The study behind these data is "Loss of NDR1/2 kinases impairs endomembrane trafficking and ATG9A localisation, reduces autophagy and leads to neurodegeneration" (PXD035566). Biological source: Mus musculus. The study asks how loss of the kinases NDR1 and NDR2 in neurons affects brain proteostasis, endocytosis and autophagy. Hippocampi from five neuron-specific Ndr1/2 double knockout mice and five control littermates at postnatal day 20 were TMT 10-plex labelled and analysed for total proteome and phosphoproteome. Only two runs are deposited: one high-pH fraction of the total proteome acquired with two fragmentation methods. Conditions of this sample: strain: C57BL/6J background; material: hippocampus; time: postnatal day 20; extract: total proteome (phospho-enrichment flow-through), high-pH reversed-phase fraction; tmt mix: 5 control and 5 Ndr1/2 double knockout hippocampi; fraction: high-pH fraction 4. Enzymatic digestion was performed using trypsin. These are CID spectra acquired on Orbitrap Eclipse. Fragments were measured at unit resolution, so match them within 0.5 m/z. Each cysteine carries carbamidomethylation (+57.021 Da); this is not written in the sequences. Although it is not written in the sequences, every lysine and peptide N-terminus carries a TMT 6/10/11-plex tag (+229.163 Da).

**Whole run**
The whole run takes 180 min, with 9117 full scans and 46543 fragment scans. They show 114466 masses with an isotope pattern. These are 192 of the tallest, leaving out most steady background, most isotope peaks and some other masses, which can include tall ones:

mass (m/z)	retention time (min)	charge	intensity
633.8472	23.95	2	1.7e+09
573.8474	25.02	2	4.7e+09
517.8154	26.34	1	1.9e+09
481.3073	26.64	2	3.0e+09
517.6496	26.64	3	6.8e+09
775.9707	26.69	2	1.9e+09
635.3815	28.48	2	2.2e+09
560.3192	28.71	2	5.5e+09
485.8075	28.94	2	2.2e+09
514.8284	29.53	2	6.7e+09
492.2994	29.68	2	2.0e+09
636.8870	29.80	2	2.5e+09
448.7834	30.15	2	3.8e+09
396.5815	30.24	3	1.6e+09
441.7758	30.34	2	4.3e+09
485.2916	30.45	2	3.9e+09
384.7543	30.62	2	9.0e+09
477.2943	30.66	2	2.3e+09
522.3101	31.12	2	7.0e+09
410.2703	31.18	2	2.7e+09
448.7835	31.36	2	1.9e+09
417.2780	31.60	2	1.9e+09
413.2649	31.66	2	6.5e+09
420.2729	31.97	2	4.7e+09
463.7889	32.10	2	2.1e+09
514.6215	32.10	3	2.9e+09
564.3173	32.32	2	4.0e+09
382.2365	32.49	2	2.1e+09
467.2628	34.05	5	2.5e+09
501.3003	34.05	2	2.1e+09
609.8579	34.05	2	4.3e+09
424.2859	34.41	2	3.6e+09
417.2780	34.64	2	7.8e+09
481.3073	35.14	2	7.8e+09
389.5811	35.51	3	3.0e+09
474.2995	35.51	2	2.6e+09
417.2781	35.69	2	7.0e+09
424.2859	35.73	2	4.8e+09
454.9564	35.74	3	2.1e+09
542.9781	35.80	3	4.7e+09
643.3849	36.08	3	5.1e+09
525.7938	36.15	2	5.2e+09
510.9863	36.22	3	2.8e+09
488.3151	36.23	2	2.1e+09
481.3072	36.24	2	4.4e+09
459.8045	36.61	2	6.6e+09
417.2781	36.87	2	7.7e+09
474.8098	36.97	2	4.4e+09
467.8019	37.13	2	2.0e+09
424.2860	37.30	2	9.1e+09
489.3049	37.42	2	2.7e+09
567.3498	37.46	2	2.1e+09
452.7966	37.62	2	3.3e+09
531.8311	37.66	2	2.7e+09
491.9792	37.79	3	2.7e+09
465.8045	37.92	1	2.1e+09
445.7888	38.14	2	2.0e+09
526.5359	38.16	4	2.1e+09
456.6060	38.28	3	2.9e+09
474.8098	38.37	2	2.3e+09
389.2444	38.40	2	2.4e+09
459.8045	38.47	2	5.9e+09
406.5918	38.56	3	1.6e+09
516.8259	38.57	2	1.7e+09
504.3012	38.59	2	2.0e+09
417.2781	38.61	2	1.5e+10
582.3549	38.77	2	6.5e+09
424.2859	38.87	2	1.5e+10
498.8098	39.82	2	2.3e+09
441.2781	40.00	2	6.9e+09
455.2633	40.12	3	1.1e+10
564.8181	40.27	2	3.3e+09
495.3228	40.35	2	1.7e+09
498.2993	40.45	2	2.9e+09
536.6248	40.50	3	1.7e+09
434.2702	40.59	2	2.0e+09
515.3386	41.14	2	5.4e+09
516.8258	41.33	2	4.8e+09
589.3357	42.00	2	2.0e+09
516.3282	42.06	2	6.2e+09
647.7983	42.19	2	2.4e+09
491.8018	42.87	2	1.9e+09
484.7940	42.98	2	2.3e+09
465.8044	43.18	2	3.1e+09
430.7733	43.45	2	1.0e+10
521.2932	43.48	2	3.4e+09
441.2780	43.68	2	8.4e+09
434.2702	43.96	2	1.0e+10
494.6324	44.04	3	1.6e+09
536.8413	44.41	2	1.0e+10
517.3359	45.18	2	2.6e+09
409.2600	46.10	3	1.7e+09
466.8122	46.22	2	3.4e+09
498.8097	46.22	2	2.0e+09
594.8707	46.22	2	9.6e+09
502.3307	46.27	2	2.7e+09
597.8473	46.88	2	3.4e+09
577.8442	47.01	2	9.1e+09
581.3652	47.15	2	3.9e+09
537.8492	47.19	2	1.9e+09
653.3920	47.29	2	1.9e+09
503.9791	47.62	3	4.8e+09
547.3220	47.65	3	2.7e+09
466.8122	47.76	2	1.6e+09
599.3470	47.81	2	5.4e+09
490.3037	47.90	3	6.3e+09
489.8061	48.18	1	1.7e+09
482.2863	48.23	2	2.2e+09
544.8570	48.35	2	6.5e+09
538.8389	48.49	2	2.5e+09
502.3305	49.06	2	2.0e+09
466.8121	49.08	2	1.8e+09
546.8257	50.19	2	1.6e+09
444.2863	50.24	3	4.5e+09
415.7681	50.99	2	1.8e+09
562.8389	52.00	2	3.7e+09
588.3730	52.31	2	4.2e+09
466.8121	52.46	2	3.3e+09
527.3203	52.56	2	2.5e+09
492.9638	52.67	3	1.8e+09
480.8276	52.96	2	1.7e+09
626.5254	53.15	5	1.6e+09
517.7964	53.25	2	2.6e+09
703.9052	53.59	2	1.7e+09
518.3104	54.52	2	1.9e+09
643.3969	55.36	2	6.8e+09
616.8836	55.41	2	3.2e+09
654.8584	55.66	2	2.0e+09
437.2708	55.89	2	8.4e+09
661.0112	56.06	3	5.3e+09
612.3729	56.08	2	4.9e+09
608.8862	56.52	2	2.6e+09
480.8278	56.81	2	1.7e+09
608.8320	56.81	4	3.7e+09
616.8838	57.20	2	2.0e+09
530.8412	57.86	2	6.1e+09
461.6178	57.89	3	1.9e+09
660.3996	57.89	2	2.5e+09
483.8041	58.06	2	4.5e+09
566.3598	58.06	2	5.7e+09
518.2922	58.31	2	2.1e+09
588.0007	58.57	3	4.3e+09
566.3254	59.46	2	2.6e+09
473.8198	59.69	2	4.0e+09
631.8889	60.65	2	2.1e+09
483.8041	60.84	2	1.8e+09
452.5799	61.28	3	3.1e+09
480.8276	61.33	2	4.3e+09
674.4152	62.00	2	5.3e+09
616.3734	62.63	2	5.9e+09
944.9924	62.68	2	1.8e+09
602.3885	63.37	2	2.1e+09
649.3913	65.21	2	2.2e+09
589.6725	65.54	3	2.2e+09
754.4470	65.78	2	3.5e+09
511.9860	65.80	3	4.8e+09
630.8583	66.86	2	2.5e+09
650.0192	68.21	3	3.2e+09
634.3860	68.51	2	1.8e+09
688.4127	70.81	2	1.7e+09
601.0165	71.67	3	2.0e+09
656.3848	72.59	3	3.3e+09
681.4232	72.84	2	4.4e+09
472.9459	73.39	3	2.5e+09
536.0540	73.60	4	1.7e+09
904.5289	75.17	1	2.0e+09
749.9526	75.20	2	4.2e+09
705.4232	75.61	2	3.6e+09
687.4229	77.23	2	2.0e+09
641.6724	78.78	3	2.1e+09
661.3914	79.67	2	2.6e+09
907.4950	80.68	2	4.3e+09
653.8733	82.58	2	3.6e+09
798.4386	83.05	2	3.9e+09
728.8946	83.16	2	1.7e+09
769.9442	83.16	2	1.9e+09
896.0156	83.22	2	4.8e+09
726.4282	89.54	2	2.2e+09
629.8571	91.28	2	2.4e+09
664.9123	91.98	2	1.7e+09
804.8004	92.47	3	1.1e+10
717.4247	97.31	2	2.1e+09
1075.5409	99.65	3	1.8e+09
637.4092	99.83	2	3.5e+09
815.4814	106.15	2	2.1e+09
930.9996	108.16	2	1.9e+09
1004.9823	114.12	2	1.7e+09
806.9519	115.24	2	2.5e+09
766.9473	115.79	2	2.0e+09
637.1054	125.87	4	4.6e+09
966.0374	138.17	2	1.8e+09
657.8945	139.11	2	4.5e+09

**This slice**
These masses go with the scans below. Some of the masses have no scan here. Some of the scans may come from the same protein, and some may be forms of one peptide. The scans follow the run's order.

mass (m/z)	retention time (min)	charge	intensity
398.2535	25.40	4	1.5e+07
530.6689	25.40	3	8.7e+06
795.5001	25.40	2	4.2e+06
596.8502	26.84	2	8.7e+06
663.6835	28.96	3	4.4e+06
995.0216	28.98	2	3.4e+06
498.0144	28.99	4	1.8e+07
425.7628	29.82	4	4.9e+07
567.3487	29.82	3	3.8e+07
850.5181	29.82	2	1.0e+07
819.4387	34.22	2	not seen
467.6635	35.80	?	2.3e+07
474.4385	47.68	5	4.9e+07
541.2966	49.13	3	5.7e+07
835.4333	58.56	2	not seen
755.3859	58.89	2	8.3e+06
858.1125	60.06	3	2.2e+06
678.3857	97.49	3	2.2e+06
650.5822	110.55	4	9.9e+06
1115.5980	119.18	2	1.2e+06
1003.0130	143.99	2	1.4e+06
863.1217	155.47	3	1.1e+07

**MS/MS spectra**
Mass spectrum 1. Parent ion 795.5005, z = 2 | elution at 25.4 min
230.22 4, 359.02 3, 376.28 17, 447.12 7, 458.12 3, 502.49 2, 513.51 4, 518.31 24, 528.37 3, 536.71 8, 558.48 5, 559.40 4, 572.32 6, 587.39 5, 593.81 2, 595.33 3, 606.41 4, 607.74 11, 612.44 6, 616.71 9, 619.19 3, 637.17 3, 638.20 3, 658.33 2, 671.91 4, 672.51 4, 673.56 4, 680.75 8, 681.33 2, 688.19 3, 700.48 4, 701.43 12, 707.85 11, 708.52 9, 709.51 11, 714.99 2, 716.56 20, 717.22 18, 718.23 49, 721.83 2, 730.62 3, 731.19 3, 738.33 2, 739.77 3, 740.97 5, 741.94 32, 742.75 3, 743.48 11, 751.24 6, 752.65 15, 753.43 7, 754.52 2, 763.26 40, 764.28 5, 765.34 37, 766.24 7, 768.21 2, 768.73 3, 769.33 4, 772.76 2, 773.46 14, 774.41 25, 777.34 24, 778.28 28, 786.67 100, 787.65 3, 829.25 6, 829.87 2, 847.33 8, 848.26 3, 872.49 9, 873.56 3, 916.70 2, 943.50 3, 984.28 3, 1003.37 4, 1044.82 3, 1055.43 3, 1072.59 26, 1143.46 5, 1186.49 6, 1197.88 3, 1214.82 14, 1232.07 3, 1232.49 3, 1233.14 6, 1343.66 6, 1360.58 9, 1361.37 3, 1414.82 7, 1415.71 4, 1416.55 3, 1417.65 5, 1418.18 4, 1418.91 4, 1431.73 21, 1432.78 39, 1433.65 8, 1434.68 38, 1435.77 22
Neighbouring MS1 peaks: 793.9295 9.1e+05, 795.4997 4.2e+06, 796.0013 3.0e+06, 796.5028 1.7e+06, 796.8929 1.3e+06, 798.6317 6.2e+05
Rank 1: KREAEAAK
ID confidence: 98%
Could also be: nothing close
Source protein: Oxysterol-binding protein 1 (Osbp, Q3B7Z2)
Peak labels:
| m/z | ion |
|---|---|
| 786.67 | prec-H2O 2+ |
| 718.23 | y5 |
| 1072.59 | b5 |
| 518.31 | y3 |
| 376.28 | y1 |
| 1214.82 | b7 |
| 701.43 | y5-NH3 |
| 607.74 | b7 2+ |
| 743.48 | b2 |
| 872.49 | b3 |
| 536.71 | b5 2+ |
| 587.39 | b1 |
| 700.48 | y5-H2O |
| 873.56 | b3 iso1 |
| 943.50 | b4 |

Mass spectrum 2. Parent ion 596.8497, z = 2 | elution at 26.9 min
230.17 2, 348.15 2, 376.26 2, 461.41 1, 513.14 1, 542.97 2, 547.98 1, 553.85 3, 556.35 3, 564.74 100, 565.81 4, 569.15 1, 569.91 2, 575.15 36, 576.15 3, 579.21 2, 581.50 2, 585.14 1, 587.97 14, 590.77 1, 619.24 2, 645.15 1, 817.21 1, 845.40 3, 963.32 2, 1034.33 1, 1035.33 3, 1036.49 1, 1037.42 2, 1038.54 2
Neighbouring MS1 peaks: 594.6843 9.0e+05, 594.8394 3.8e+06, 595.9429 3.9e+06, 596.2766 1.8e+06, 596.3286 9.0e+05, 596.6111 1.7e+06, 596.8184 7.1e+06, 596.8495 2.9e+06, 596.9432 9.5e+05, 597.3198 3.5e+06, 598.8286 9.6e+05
Rank 1: SGSGTPTK
ID confidence: 75%
Could also be: nothing close
Source protein: Fibroblast growth factor 13 (Fgf13, P70377), if the peptide is right
Peak labels:
| m/z | ion |
|---|---|
| 587.97 | prec-H2O 2+ |
| 556.35 | y3-H2O |

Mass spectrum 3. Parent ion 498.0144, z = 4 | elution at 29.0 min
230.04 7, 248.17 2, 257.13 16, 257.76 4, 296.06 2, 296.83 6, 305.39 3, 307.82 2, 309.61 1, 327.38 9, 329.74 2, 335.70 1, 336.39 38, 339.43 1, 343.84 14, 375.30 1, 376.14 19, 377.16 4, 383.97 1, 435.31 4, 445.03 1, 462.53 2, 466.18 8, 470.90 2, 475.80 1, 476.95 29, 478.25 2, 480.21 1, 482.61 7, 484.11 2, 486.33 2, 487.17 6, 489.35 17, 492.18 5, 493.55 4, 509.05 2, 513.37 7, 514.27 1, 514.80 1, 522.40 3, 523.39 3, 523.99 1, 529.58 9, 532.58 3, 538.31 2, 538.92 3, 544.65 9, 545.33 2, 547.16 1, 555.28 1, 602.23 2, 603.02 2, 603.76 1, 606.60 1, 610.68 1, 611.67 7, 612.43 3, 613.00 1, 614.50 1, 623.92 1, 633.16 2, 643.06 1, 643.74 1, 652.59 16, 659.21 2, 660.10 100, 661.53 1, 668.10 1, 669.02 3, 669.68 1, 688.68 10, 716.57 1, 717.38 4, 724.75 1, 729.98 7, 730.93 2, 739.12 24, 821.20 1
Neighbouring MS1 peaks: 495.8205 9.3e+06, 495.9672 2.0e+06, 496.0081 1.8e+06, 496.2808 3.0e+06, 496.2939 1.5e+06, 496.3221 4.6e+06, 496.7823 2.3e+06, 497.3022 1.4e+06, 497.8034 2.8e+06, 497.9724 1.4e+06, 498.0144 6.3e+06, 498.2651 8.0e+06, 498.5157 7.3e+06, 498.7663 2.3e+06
Rank 1: ATQRPPYCDGTHK
ID confidence: 99%
Could also be: nothing close
Source protein: CDGSH iron-sulfur domain-containing protein 3, mitochondrial (Cisd3, B1AR13)
Peak labels:
| m/z | ion |
|---|---|
| 660.10 | b9 2+ |
| 336.39 | y4 2+ |
| 739.12 | b11 2+ |
| 376.14 | y1 |
| 652.59 | y9 2+ |
| 257.13 | y2 2+ |
| 343.84 | b4 2+ |
| 688.68 | b10 2+ |
| 377.16 | y1 iso1 |
| 522.40 | b7 2+ |
| 602.23 | b8 2+ |

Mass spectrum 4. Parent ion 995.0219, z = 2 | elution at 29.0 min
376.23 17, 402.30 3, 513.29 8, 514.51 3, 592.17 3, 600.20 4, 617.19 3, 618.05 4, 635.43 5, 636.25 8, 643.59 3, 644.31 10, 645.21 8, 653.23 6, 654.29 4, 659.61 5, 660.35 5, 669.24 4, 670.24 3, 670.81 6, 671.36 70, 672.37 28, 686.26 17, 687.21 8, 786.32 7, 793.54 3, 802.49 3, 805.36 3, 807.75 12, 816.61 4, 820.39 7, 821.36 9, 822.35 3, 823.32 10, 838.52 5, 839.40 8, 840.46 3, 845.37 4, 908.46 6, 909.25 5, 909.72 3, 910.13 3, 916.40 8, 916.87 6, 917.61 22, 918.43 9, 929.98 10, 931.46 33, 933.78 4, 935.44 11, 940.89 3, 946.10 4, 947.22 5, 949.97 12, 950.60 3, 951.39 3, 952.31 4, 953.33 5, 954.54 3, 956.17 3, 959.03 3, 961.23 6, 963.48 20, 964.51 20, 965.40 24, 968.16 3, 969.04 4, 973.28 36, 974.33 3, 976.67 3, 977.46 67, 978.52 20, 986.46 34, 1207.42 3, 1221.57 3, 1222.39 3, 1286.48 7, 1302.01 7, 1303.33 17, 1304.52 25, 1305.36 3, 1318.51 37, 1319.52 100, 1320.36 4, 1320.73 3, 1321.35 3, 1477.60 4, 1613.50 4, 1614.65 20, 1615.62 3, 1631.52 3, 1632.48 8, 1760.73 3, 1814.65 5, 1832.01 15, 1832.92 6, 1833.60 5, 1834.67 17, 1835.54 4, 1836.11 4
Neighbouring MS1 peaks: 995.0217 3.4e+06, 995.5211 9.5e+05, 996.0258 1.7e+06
Rank 1: ATQRPPYCDGTHK
ID confidence: 99%
Could also be: nothing close
Source protein: CDGSH iron-sulfur domain-containing protein 3, mitochondrial (Cisd3, B1AR13)
Peak labels:
| m/z | ion |
|---|---|
| 671.36 | y4 |
| 1318.51 | b9 |
| 672.37 | y4 iso1 |
| 686.26 | b4 |
| 376.23 | y1 |
| 1303.33 | y9 |
| 687.21 | b4 iso1 |
| 1286.48 | y9-NH3 |
| 786.32 | y5 |
| 653.23 | y4-H2O |
| 669.24 | b4-NH3 |
| 402.30 | b2 |

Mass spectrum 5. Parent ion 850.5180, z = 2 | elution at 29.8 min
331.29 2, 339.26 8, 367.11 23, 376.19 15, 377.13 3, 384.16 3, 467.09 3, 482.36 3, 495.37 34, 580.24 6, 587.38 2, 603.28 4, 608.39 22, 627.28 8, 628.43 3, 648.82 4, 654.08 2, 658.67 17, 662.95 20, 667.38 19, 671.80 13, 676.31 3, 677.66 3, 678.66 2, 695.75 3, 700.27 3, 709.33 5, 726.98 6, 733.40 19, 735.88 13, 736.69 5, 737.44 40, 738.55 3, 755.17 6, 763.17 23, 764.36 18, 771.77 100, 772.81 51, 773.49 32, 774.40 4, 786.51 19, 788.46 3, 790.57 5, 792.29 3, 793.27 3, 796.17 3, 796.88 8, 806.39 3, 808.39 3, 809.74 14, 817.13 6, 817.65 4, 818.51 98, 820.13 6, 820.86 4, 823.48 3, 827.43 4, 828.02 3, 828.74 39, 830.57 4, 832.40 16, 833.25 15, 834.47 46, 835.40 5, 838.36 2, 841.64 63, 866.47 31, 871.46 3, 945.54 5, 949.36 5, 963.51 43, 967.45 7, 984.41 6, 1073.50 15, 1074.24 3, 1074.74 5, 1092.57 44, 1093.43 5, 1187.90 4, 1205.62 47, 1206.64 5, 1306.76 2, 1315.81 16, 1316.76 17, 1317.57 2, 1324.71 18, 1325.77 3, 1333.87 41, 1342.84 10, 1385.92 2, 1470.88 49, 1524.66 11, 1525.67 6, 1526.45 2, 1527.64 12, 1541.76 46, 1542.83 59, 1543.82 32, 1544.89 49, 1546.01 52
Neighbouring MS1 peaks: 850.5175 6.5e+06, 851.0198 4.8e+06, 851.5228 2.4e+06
Rank 1: HQLEETKK
ID confidence: 99%
Could also be: nothing close
Source protein: Oxysterol-binding protein 1 (Osbp, Q3B7Z2)
Peak labels:
| m/z | ion |
|---|---|
| 841.64 | prec-H2O 2+ |
| 1205.62 | y6 |
| 834.47 | y3 |
| 1092.57 | y5 |
| 963.51 | y4 |
| 1333.87 | y7 |
| 737.44 | b4 |
| 495.37 | b2 |
| 866.47 | b5 |
| 367.11 | b1 |
| 608.39 | b3 |
| 662.95 | b7 2+ |
| 733.40 | y2 |
| 667.38 | y7 2+ |
| 1324.71 | b7 |
| 1316.76 | y7-NH3 |
| 376.19 | y1 |
| 339.26 | a1 |
| 967.45 | b6 |
| 580.24 | a3 |
| 945.54 | y4-H2O |
| 1093.43 | y5 iso1 |
| 949.36 | b6-H2O |
| 1206.64 | y6 iso1 |
| 835.40 | y3 iso1 |
| 709.33 | a4 |
| 603.28 | y6 2+ |
| 738.55 | b4 iso1 |
| 482.36 | y4 2+ |
| 1325.77 | b7 iso1 |
| 377.13 | y1 iso1 |
| 1317.57 | y7-NH3 iso1 |
| 838.36 | a5 |
| 1306.76 | b7-H2O |

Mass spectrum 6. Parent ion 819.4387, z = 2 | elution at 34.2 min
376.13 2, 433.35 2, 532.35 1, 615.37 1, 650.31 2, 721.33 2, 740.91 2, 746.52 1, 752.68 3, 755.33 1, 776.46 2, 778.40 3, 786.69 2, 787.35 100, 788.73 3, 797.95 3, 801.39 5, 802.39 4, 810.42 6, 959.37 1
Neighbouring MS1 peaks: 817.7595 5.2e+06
Rank 1: EAGYATHM(+15.99)VGK
ID confidence: 90%
Could also be: nothing close
Source protein: Arylsulfatase B (Arsb, P50429)
Peak labels:
| m/z | ion |
|---|---|
| 810.42 | prec-H2O 2+ |
| 650.31 | b4 |
| 721.33 | b5 |
| 532.35 | y3 |

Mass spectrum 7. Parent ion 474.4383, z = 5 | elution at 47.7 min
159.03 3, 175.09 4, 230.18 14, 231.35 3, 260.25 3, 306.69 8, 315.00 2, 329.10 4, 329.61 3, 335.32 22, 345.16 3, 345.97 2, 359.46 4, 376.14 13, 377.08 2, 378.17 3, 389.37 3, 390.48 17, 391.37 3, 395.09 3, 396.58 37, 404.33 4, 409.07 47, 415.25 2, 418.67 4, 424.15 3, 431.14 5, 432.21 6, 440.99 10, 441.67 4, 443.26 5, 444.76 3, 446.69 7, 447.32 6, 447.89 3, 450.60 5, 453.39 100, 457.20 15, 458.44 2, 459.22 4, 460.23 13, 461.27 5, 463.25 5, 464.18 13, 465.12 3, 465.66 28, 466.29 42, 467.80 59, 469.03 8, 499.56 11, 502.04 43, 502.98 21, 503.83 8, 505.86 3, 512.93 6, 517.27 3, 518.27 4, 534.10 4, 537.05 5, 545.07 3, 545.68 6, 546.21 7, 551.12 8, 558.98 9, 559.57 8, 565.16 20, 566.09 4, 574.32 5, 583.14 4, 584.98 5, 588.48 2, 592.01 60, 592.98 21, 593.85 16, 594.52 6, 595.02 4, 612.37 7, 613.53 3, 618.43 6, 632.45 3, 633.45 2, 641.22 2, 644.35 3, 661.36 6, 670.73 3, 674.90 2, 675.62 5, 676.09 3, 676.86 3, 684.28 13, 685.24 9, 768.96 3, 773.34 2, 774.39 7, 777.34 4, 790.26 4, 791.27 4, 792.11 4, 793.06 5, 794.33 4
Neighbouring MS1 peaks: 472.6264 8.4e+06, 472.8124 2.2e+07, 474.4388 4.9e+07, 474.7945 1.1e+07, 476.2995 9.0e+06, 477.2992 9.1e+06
Rank 1: DDGCYRGEPSWFHRK
ID confidence: 99%
Could also be: nothing close
Source protein: Transgelin-3 (Tagln3, Q9R1Q8)
Peak labels:
| m/z | ion |
|---|---|
| 592.01 | b8 2+ |
| 409.07 | y4 2+ |
| 502.04 | y5 2+ |
| 396.58 | y7 3+ |
| 335.32 | y3 2+ |
| 376.14 | y1 |
| 684.28 | b10 2+ |
| 460.23 | b2 |
| 345.16 | b1 |
| 159.03 | Imm-W |
| 517.27 | b3 |
| 377.08 | y1 iso1 |

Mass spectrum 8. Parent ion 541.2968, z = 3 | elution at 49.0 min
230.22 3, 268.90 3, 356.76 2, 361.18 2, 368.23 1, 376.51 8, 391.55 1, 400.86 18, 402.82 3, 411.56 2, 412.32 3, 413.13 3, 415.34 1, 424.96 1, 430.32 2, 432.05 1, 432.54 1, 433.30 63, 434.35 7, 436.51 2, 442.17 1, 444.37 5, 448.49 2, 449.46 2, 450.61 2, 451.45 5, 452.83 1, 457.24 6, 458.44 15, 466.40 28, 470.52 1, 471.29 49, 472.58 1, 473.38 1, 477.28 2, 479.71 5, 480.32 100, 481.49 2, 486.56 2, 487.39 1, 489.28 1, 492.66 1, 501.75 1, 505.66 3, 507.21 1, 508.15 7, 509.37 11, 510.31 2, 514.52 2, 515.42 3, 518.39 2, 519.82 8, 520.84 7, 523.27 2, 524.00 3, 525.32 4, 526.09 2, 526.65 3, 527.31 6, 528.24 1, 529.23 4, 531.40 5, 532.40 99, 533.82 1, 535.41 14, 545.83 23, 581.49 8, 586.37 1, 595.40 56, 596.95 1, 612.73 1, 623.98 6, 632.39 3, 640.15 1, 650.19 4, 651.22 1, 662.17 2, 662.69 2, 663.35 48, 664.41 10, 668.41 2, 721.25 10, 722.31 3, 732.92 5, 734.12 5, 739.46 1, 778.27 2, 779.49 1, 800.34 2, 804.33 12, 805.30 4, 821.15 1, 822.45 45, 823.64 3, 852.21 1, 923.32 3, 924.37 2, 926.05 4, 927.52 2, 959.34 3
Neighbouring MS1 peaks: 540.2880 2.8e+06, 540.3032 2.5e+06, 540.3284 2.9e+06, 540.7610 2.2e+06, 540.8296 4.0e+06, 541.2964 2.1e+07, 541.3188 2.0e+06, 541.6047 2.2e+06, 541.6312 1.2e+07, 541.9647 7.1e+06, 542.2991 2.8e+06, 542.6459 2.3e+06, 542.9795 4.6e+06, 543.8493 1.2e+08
Rank 1: EAGYATHMVGK
ID confidence: 99%
Could also be: nothing close
Source protein: Arylsulfatase B (Arsb, P50429)
Peak labels:
| m/z | ion |
|---|---|
| 480.32 | b7 2+ |
| 532.40 | y3 |
| 433.30 | y2 |
| 595.40 | b9 2+ |
| 471.29 | b7-H2O 2+ |
| 663.35 | y4 |
| 822.45 | b6 |
| 545.83 | b8 2+ |
| 400.86 | y5 2+ |
| 535.41 | prec-H2O 3+ |
| 804.33 | b6-H2O |
| 664.41 | y4 iso1 |
| 721.25 | b5 |
| 434.35 | y2 iso1 |
| 451.45 | y6 2+ |
| 805.30 | b6-H2O iso1 |
| 823.64 | b6 iso1 |
| 722.31 | b5 iso1 |

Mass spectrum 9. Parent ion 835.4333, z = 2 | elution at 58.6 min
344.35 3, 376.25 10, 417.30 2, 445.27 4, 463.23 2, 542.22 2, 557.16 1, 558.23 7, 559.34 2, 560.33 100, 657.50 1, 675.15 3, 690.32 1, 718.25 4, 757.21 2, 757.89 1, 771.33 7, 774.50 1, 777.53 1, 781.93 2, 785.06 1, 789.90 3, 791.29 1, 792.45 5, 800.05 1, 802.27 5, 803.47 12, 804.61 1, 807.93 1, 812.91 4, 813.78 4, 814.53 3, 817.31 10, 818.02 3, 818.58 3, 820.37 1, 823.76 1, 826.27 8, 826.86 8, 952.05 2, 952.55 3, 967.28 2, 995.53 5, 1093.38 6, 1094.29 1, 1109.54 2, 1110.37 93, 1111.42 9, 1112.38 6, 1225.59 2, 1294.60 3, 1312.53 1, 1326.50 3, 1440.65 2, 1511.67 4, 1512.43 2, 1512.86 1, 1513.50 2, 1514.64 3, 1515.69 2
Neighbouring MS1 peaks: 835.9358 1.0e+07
Rank 1: NTLCNYDPSK
ID confidence: 99%
Could also be: nothing close
Source protein: Neurexophilin-1 (Nxph1, Q61200)
Peak labels:
| m/z | ion |
|---|---|
| 560.33 | y3 |
| 1110.37 | b7 |
| 376.25 | y1 |
| 1111.42 | b7 iso1 |
| 826.27 | prec-H2O 2+ |
| 558.23 | b3 |
| 1093.38 | b7-NH3 |
| 995.53 | b6 |
| 718.25 | b4 |
| 675.15 | y4 |
| 1326.50 | y9 |
| 952.55 | y6 |
| 1294.60 | b9 |
| 344.35 | b1 |
| 542.22 | y3-H2O |
| 463.23 | y2 |
| 559.34 | b3 iso1 |

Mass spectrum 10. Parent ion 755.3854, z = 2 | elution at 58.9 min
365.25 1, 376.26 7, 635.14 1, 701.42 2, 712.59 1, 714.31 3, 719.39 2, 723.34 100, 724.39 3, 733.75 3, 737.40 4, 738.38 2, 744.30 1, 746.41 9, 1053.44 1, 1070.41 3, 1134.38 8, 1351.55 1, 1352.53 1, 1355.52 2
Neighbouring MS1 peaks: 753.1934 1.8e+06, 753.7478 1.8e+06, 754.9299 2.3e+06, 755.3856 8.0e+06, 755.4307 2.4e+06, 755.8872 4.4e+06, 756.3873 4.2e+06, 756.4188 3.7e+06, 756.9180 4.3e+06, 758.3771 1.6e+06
Rank 1: YM(+15.99)SFTSGDK
ID confidence: 90%
Could also be: nothing close
Source protein: Serine/threonine-protein kinase PAK 3 (Pak3, Q61036)
Peak labels:
| m/z | ion |
|---|---|
| 746.41 | prec-H2O 2+ |
| 1134.38 | b8 |
| 376.26 | y1 |
| 365.25 | a1 |

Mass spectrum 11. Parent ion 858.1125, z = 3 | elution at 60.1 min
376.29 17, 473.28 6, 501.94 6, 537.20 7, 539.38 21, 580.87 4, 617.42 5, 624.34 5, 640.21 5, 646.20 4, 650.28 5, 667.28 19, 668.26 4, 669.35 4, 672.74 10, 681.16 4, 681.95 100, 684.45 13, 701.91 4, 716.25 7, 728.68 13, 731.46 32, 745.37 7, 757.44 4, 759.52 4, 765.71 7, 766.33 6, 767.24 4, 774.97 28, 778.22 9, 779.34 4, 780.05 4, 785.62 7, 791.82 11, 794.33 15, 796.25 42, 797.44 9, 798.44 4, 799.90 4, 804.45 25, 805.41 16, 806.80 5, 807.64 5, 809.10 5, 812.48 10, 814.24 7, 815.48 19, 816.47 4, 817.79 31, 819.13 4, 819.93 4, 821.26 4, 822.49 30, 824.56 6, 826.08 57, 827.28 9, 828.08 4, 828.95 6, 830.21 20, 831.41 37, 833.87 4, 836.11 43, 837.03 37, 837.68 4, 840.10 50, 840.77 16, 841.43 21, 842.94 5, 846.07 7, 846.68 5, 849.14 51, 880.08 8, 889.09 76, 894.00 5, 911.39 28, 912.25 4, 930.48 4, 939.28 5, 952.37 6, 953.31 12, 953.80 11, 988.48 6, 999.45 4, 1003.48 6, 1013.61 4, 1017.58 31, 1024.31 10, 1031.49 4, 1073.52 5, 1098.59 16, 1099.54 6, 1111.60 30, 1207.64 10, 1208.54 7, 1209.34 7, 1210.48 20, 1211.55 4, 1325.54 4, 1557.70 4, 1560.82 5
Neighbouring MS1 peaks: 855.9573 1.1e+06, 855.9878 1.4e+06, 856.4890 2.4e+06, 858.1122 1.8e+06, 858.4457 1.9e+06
Rank 1: RTGSNISGASSDVSLDEQYK
ID confidence: 99%
Could also be: nothing close
Source protein: Oxysterol-binding protein 1 (Osbp, Q3B7Z2)
Peak labels:
| m/z | ion |
|---|---|
| 681.95 | b12 2+ |
| 889.09 | b16 2+ |
| 796.25 | y4 |
| 831.41 | b15 2+ |
| 731.46 | b13 2+ |
| 1017.58 | b18 2+ |
| 1111.60 | y7 |
| 822.49 | b15-H2O 2+ |
| 774.97 | b14 2+ |
| 911.39 | y5 |
| 539.38 | y2 |
| 841.43 | b6-NH3 |
| 1210.48 | y8 |
| 667.28 | y3 |
| 376.29 | y1 |
| 953.31 | b17 2+ |
| 1024.31 | y6 |
| 672.74 | b12-H2O 2+ |
| 797.44 | y4 iso1 |
| 778.22 | y4-H2O |
| 880.08 | b16-H2O 2+ |
| 745.37 | b5 |
| 650.28 | y3-NH3 |
| 1073.52 | b9 |
| 624.34 | b11 2+ |
| 1211.55 | y8 iso1 |
| 1325.54 | y9 |
| 580.87 | b10 2+ |
| 912.25 | y5 iso1 |
| 668.26 | y3 iso1 |

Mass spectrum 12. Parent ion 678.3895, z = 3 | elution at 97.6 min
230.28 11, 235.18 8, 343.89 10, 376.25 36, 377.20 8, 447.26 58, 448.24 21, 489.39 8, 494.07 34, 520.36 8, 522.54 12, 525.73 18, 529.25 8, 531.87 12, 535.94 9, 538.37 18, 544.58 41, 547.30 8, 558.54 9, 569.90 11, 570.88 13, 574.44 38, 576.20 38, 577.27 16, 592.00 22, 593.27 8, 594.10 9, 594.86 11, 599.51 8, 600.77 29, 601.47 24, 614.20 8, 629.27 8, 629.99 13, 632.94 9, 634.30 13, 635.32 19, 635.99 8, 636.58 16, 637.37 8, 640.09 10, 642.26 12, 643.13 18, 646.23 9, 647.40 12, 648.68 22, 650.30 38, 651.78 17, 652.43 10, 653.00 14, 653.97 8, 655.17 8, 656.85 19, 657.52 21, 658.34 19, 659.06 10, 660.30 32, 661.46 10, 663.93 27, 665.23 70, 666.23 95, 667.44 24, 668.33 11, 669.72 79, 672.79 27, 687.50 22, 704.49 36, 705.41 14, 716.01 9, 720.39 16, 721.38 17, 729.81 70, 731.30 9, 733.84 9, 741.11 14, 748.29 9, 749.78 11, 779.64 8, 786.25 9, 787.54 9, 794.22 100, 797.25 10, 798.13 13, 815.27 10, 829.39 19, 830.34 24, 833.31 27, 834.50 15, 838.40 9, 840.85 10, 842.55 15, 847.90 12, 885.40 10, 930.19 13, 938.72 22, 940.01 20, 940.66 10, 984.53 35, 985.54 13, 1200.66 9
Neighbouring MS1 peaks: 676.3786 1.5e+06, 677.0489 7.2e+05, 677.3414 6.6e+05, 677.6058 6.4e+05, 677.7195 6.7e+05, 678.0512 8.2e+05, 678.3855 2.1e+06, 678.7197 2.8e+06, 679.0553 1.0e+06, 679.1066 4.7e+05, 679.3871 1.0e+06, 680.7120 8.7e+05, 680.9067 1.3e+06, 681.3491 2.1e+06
Rank 1: ERNMLLTLEQEAK
ID confidence: 98%
Could also be: nothing close
Source protein: Large ribosomal subunit protein uL29m (Mrpl47, Q8K2Y7)
Peak labels:
| m/z | ion |
|---|---|
| 794.22 | b11 2+ |
| 729.81 | b10 2+ |
| 665.23 | b9 2+ |
| 447.26 | y2 |
| 544.58 | b7 2+ |
| 576.20 | y3 |
| 704.49 | y4 |
| 376.25 | y1 |
| 494.07 | b6 2+ |
| 600.77 | b8 2+ |
| 833.31 | y5 |
| 448.24 | y2 iso1 |
| 577.27 | y3 iso1 |
| 834.50 | y5 iso1 |
| 705.41 | y4 iso1 |
| 1200.66 | b8 |
| 629.27 | b3 |
| 377.20 | y1 iso1 |

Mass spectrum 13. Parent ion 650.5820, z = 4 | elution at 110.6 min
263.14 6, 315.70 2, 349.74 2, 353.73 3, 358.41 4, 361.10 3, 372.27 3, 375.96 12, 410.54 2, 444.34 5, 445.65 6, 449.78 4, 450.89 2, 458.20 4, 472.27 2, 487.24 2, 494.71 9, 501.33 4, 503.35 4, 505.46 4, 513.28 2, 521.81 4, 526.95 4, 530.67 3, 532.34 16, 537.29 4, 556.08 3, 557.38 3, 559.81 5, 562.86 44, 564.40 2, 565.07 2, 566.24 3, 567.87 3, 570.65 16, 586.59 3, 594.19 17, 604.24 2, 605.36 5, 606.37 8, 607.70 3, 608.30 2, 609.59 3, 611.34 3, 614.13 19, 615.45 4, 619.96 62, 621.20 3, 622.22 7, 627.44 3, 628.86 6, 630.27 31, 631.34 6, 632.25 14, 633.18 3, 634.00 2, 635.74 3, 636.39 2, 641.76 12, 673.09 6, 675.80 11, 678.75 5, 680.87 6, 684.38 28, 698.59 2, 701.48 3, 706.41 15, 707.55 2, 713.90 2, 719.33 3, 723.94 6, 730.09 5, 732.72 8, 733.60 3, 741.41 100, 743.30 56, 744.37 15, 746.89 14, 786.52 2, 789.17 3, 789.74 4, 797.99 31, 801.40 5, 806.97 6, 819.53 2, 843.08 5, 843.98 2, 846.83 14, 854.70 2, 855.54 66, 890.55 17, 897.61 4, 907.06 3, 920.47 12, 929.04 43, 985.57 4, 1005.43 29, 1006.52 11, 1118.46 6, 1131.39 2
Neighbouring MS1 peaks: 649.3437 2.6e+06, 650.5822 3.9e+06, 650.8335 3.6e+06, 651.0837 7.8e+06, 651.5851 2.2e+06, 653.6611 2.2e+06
Rank 1: TLWLFDINQDPEERHDVSR
ID confidence: 99%
Could also be: nothing close
Source protein: Arylsulfatase B (Arsb, P50429)
Peak labels:
| m/z | ion |
|---|---|
| 741.41 | y12 2+ |
| 855.54 | y14 2+ |
| 619.96 | y10 2+ or y15 3+ |
| 743.30 | b4 |
| 562.86 | y9 2+ |
| 929.04 | y15 2+ |
| 630.27 | b3 |
| 797.99 | y13 2+ |
| 1005.43 | b6 |
| 684.38 | y11 2+ |
| 890.55 | b5 |
| 570.65 | y14 3+ |
| 532.34 | y13 3+ |
| 744.37 | b4 iso1 |
| 846.83 | y14-NH3 2+ or y14-H2O 2+ |
| 1006.52 | b6 iso1 |
| 675.80 | y11-NH3 2+ or y11-H2O 2+ |
| 494.71 | y12 3+ |
| 732.72 | y12-NH3 2+ or y12-H2O 2+ |
| 631.34 | b3 iso1 |
| 1118.46 | b7 |
| 444.34 | b2 |
| 361.10 | y3 |

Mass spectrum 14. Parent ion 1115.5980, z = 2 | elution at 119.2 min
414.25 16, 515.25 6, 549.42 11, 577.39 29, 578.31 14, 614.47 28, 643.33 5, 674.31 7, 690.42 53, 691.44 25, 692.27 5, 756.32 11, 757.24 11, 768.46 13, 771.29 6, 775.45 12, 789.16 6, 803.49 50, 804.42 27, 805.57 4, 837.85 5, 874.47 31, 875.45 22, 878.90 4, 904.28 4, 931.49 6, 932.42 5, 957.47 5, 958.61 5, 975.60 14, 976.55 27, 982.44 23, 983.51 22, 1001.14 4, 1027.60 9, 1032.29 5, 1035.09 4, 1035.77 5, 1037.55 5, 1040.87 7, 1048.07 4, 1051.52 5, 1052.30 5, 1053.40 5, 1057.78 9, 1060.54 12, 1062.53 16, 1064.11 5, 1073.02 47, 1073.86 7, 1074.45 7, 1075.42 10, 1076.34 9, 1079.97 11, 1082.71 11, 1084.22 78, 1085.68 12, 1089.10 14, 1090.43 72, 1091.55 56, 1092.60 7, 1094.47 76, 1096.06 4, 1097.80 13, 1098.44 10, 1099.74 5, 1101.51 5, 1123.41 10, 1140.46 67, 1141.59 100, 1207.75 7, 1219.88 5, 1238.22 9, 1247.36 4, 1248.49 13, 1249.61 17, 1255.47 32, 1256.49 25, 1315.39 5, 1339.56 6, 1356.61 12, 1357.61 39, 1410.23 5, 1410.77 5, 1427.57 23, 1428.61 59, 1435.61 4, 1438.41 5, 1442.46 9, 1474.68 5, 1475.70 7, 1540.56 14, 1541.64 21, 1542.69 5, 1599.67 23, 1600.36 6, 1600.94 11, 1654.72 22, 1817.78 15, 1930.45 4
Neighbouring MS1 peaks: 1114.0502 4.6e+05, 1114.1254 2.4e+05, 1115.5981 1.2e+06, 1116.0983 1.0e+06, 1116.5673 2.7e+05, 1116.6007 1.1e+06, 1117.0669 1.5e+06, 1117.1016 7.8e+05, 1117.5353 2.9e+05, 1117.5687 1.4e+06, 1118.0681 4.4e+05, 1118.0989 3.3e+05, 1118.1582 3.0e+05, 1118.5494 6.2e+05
Rank 1: ALYLIATN(+0.98)GTPELQNPER
ID confidence: 99%
Could also be: nothing close
Source protein: Serine/threonine-protein kinase PAK 3 (Pak3, Q61036)
Peak labels:
| m/z | ion |
|---|---|
| 1090.43 | b8 |
| 1140.46 | y10 |
| 1091.55 | b8 iso1 |
| 690.42 | b4 |
| 803.49 | b5 |
| 1255.47 | y11 |
| 874.47 | b6 |
| 577.39 | b3 |
| 804.42 | b5 iso1 |
| 691.44 | b4 iso1 |
| 1256.49 | y11 iso1 |
| 982.44 | y8 |
| 1427.57 | y13 |
| 875.45 | b6 iso1 |
| 414.25 | b2 |
| 1062.53 | a8 |
| 975.60 | b7 |
| 578.31 | b3 iso1 |
| 1540.56 | y14 |
| 1248.49 | b10 |
| 1356.61 | y12 |
| 775.45 | a5 |
| 756.32 | y6 |
| 549.42 | a3 |
| 1123.41 | y10-NH3 |
| 1339.56 | y12-NH3 |
| 515.25 | y4 |
| 957.47 | b7-H2O |
| 1474.68 | b12 |
| 643.33 | y5 |

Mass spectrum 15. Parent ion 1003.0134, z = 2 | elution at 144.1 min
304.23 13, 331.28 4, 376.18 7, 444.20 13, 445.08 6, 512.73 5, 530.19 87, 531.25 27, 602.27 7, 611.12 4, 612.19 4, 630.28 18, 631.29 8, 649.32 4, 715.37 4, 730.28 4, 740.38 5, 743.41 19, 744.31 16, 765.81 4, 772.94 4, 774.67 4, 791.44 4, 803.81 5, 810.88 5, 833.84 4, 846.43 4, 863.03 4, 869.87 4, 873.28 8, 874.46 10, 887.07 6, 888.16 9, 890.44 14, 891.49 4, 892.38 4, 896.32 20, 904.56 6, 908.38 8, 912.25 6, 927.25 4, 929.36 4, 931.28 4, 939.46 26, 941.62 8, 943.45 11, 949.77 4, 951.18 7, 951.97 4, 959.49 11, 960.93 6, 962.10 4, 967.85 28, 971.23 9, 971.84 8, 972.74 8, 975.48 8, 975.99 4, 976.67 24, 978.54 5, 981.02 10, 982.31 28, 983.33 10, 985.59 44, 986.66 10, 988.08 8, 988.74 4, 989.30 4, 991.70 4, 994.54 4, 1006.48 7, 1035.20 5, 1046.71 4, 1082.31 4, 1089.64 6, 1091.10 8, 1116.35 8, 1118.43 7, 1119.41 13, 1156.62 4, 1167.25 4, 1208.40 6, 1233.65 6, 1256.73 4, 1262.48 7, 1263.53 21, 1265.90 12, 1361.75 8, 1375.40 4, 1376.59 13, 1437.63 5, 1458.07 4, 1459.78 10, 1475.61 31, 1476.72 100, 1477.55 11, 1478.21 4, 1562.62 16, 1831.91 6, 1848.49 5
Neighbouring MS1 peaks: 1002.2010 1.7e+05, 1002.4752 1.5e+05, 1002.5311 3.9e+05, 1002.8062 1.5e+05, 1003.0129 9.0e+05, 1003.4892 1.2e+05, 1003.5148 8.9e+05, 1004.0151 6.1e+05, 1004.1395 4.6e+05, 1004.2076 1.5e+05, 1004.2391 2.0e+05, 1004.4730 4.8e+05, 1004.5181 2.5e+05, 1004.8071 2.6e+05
Relative to scan 13, the neutral mass is about 594.29 Da lighter. Shared peaks include that scan's b2, b3, b4, b5 and b7.
Rank 1: TLWLFDINQDPEER
ID confidence: 99%
Could also be: nothing close
Source protein: Arylsulfatase B (Arsb, P50429)
Peak labels:
| m/z | ion |
|---|---|
| 530.19 | y4 |
| 1475.61 | b10 |
| 982.31 | y8-H2O |
| 531.25 | y4 iso1 |
| 743.41 | b4 |
| 630.28 | b3 |
| 890.44 | b5 |
| 304.23 | y2 |
| 444.20 | b2 |
| 631.29 | b3 iso1 |
| 602.27 | a3 |
| 1262.48 | y10 |
| 1118.43 | b7 |
| 891.49 | b5 iso1 |
| 715.37 | a4 |
| 331.28 | b1 |

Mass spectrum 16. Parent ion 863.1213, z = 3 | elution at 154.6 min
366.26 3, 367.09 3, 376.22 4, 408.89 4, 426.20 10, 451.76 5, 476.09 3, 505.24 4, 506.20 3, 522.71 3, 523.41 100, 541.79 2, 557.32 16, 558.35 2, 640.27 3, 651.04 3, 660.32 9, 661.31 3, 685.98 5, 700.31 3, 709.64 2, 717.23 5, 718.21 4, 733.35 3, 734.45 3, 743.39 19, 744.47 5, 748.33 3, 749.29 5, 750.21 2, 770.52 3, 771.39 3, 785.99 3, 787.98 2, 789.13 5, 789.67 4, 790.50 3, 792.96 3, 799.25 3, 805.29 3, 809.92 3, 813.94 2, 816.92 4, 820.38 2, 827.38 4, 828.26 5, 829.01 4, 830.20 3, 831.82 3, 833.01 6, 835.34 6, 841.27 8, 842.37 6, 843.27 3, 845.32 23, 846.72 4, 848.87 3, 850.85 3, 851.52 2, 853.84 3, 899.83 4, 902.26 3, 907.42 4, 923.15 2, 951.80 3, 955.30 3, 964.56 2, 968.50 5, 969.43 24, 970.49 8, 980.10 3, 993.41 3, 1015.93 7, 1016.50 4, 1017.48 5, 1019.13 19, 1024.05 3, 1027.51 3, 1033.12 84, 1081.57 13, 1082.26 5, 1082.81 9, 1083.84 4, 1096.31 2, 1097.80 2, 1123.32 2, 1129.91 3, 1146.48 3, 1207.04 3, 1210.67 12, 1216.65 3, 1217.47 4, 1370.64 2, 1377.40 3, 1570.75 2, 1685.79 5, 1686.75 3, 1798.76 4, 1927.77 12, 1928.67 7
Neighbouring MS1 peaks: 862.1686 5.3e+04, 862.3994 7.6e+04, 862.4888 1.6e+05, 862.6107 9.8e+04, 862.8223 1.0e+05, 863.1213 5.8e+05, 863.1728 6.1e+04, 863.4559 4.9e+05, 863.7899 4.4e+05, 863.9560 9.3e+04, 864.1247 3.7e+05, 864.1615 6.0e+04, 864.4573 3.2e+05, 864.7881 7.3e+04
Rank 1: LVDWIILQCAEDIEHPPPGR
ID confidence: 99%
Could also be: nothing close
Source protein: Transgelin-3 (Tagln3, Q9R1Q8)
Peak labels:
| m/z | ion |
|---|---|
| 523.41 | y5 |
| 1033.12 | b15 2+ |
| 969.43 | b6 |
| 743.39 | b4 |
| 557.32 | b3 |
| 1081.57 | b16 2+ |
| 1210.67 | b8 |
| 426.20 | y4 |
| 660.32 | y6 |
| 970.49 | b6 iso1 |
| 1015.93 | y17 2+ |
| 1017.48 | y9 |
| 744.47 | b4 iso1 |
| 1685.79 | b12 |
| 505.24 | y5-H2O |
| 1217.47 | y11 |
| 1146.48 | y10 |
| 809.92 | y14 2+ |
| 661.31 | y6 iso1 |
| 785.99 | b11 2+ |
| 1686.75 | b12 iso1 |
| 558.35 | b3 iso1 |
| 1370.64 | b9 |
| 964.56 | b14 2+ |
| 1570.75 | b11 |

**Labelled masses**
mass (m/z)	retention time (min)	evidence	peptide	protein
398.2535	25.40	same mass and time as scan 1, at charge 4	KREAEAAK	Osbp
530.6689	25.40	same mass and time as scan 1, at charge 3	KREAEAAK	Osbp
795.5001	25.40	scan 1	KREAEAAK	Osbp
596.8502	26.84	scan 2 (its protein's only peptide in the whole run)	SGSGTPTK (uncertain)	Fgf13, if the peptide is right (rests on one peptide)
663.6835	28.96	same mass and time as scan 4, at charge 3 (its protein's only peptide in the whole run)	ATQRPPYCDGTHK	Cisd3 (rests on one peptide)
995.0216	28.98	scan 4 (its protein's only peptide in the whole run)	ATQRPPYCDGTHK	Cisd3 (rests on one peptide)
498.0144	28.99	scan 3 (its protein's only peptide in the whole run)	ATQRPPYCDGTHK	Cisd3 (rests on one peptide)
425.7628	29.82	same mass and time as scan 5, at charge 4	HQLEETKK	Osbp
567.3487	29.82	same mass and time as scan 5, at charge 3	HQLEETKK	Osbp
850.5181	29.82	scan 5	HQLEETKK	Osbp
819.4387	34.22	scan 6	EAGYATHM(+15.99)VGK	Arsb
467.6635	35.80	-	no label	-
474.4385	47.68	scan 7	DDGCYRGEPSWFHRK	Tagln3
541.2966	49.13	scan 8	EAGYATHMVGK	Arsb
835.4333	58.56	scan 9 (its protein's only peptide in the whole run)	NTLCNYDPSK	Nxph1 (rests on one peptide)
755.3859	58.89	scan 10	YM(+15.99)SFTSGDK	Pak3
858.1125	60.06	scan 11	RTGSNISGASSDVSLDEQYK	Osbp
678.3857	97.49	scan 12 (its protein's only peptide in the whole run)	ERNMLLTLEQEAK	Mrpl47 (rests on one peptide)
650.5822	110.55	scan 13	TLWLFDINQDPEERHDVSR	Arsb
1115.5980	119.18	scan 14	ALYLIATN(+0.98)GTPELQNPER	Pak3
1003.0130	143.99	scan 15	TLWLFDINQDPEER	Arsb
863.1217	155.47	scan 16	LVDWIILQCAEDIEHPPPGR	Tagln3

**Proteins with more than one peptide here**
- Scans 1, 5 and 11: 3 peptides of Oxysterol-binding protein 1 (Osbp, Q3B7Z2). These scans cover residues 374-401 and 747-754 of its 805 residues.
- Scans 6, 8, 13 and 15: 3 peptides of Arylsulfatase B (Arsb, P50429). These scans cover residues 136-146 and 472-490 of its 534 residues.
- Scans 7 and 16: 2 peptides of Transgelin-3 (Tagln3, Q9R1Q8). These scans cover residues 30-49 and 140-154 of its 199 residues.
- Scans 10 and 14: 2 peptides of Serine/threonine-protein kinase PAK 3 (Pak3, Q61036). These scans cover residues 152-160 and 485-502 of its 559 residues.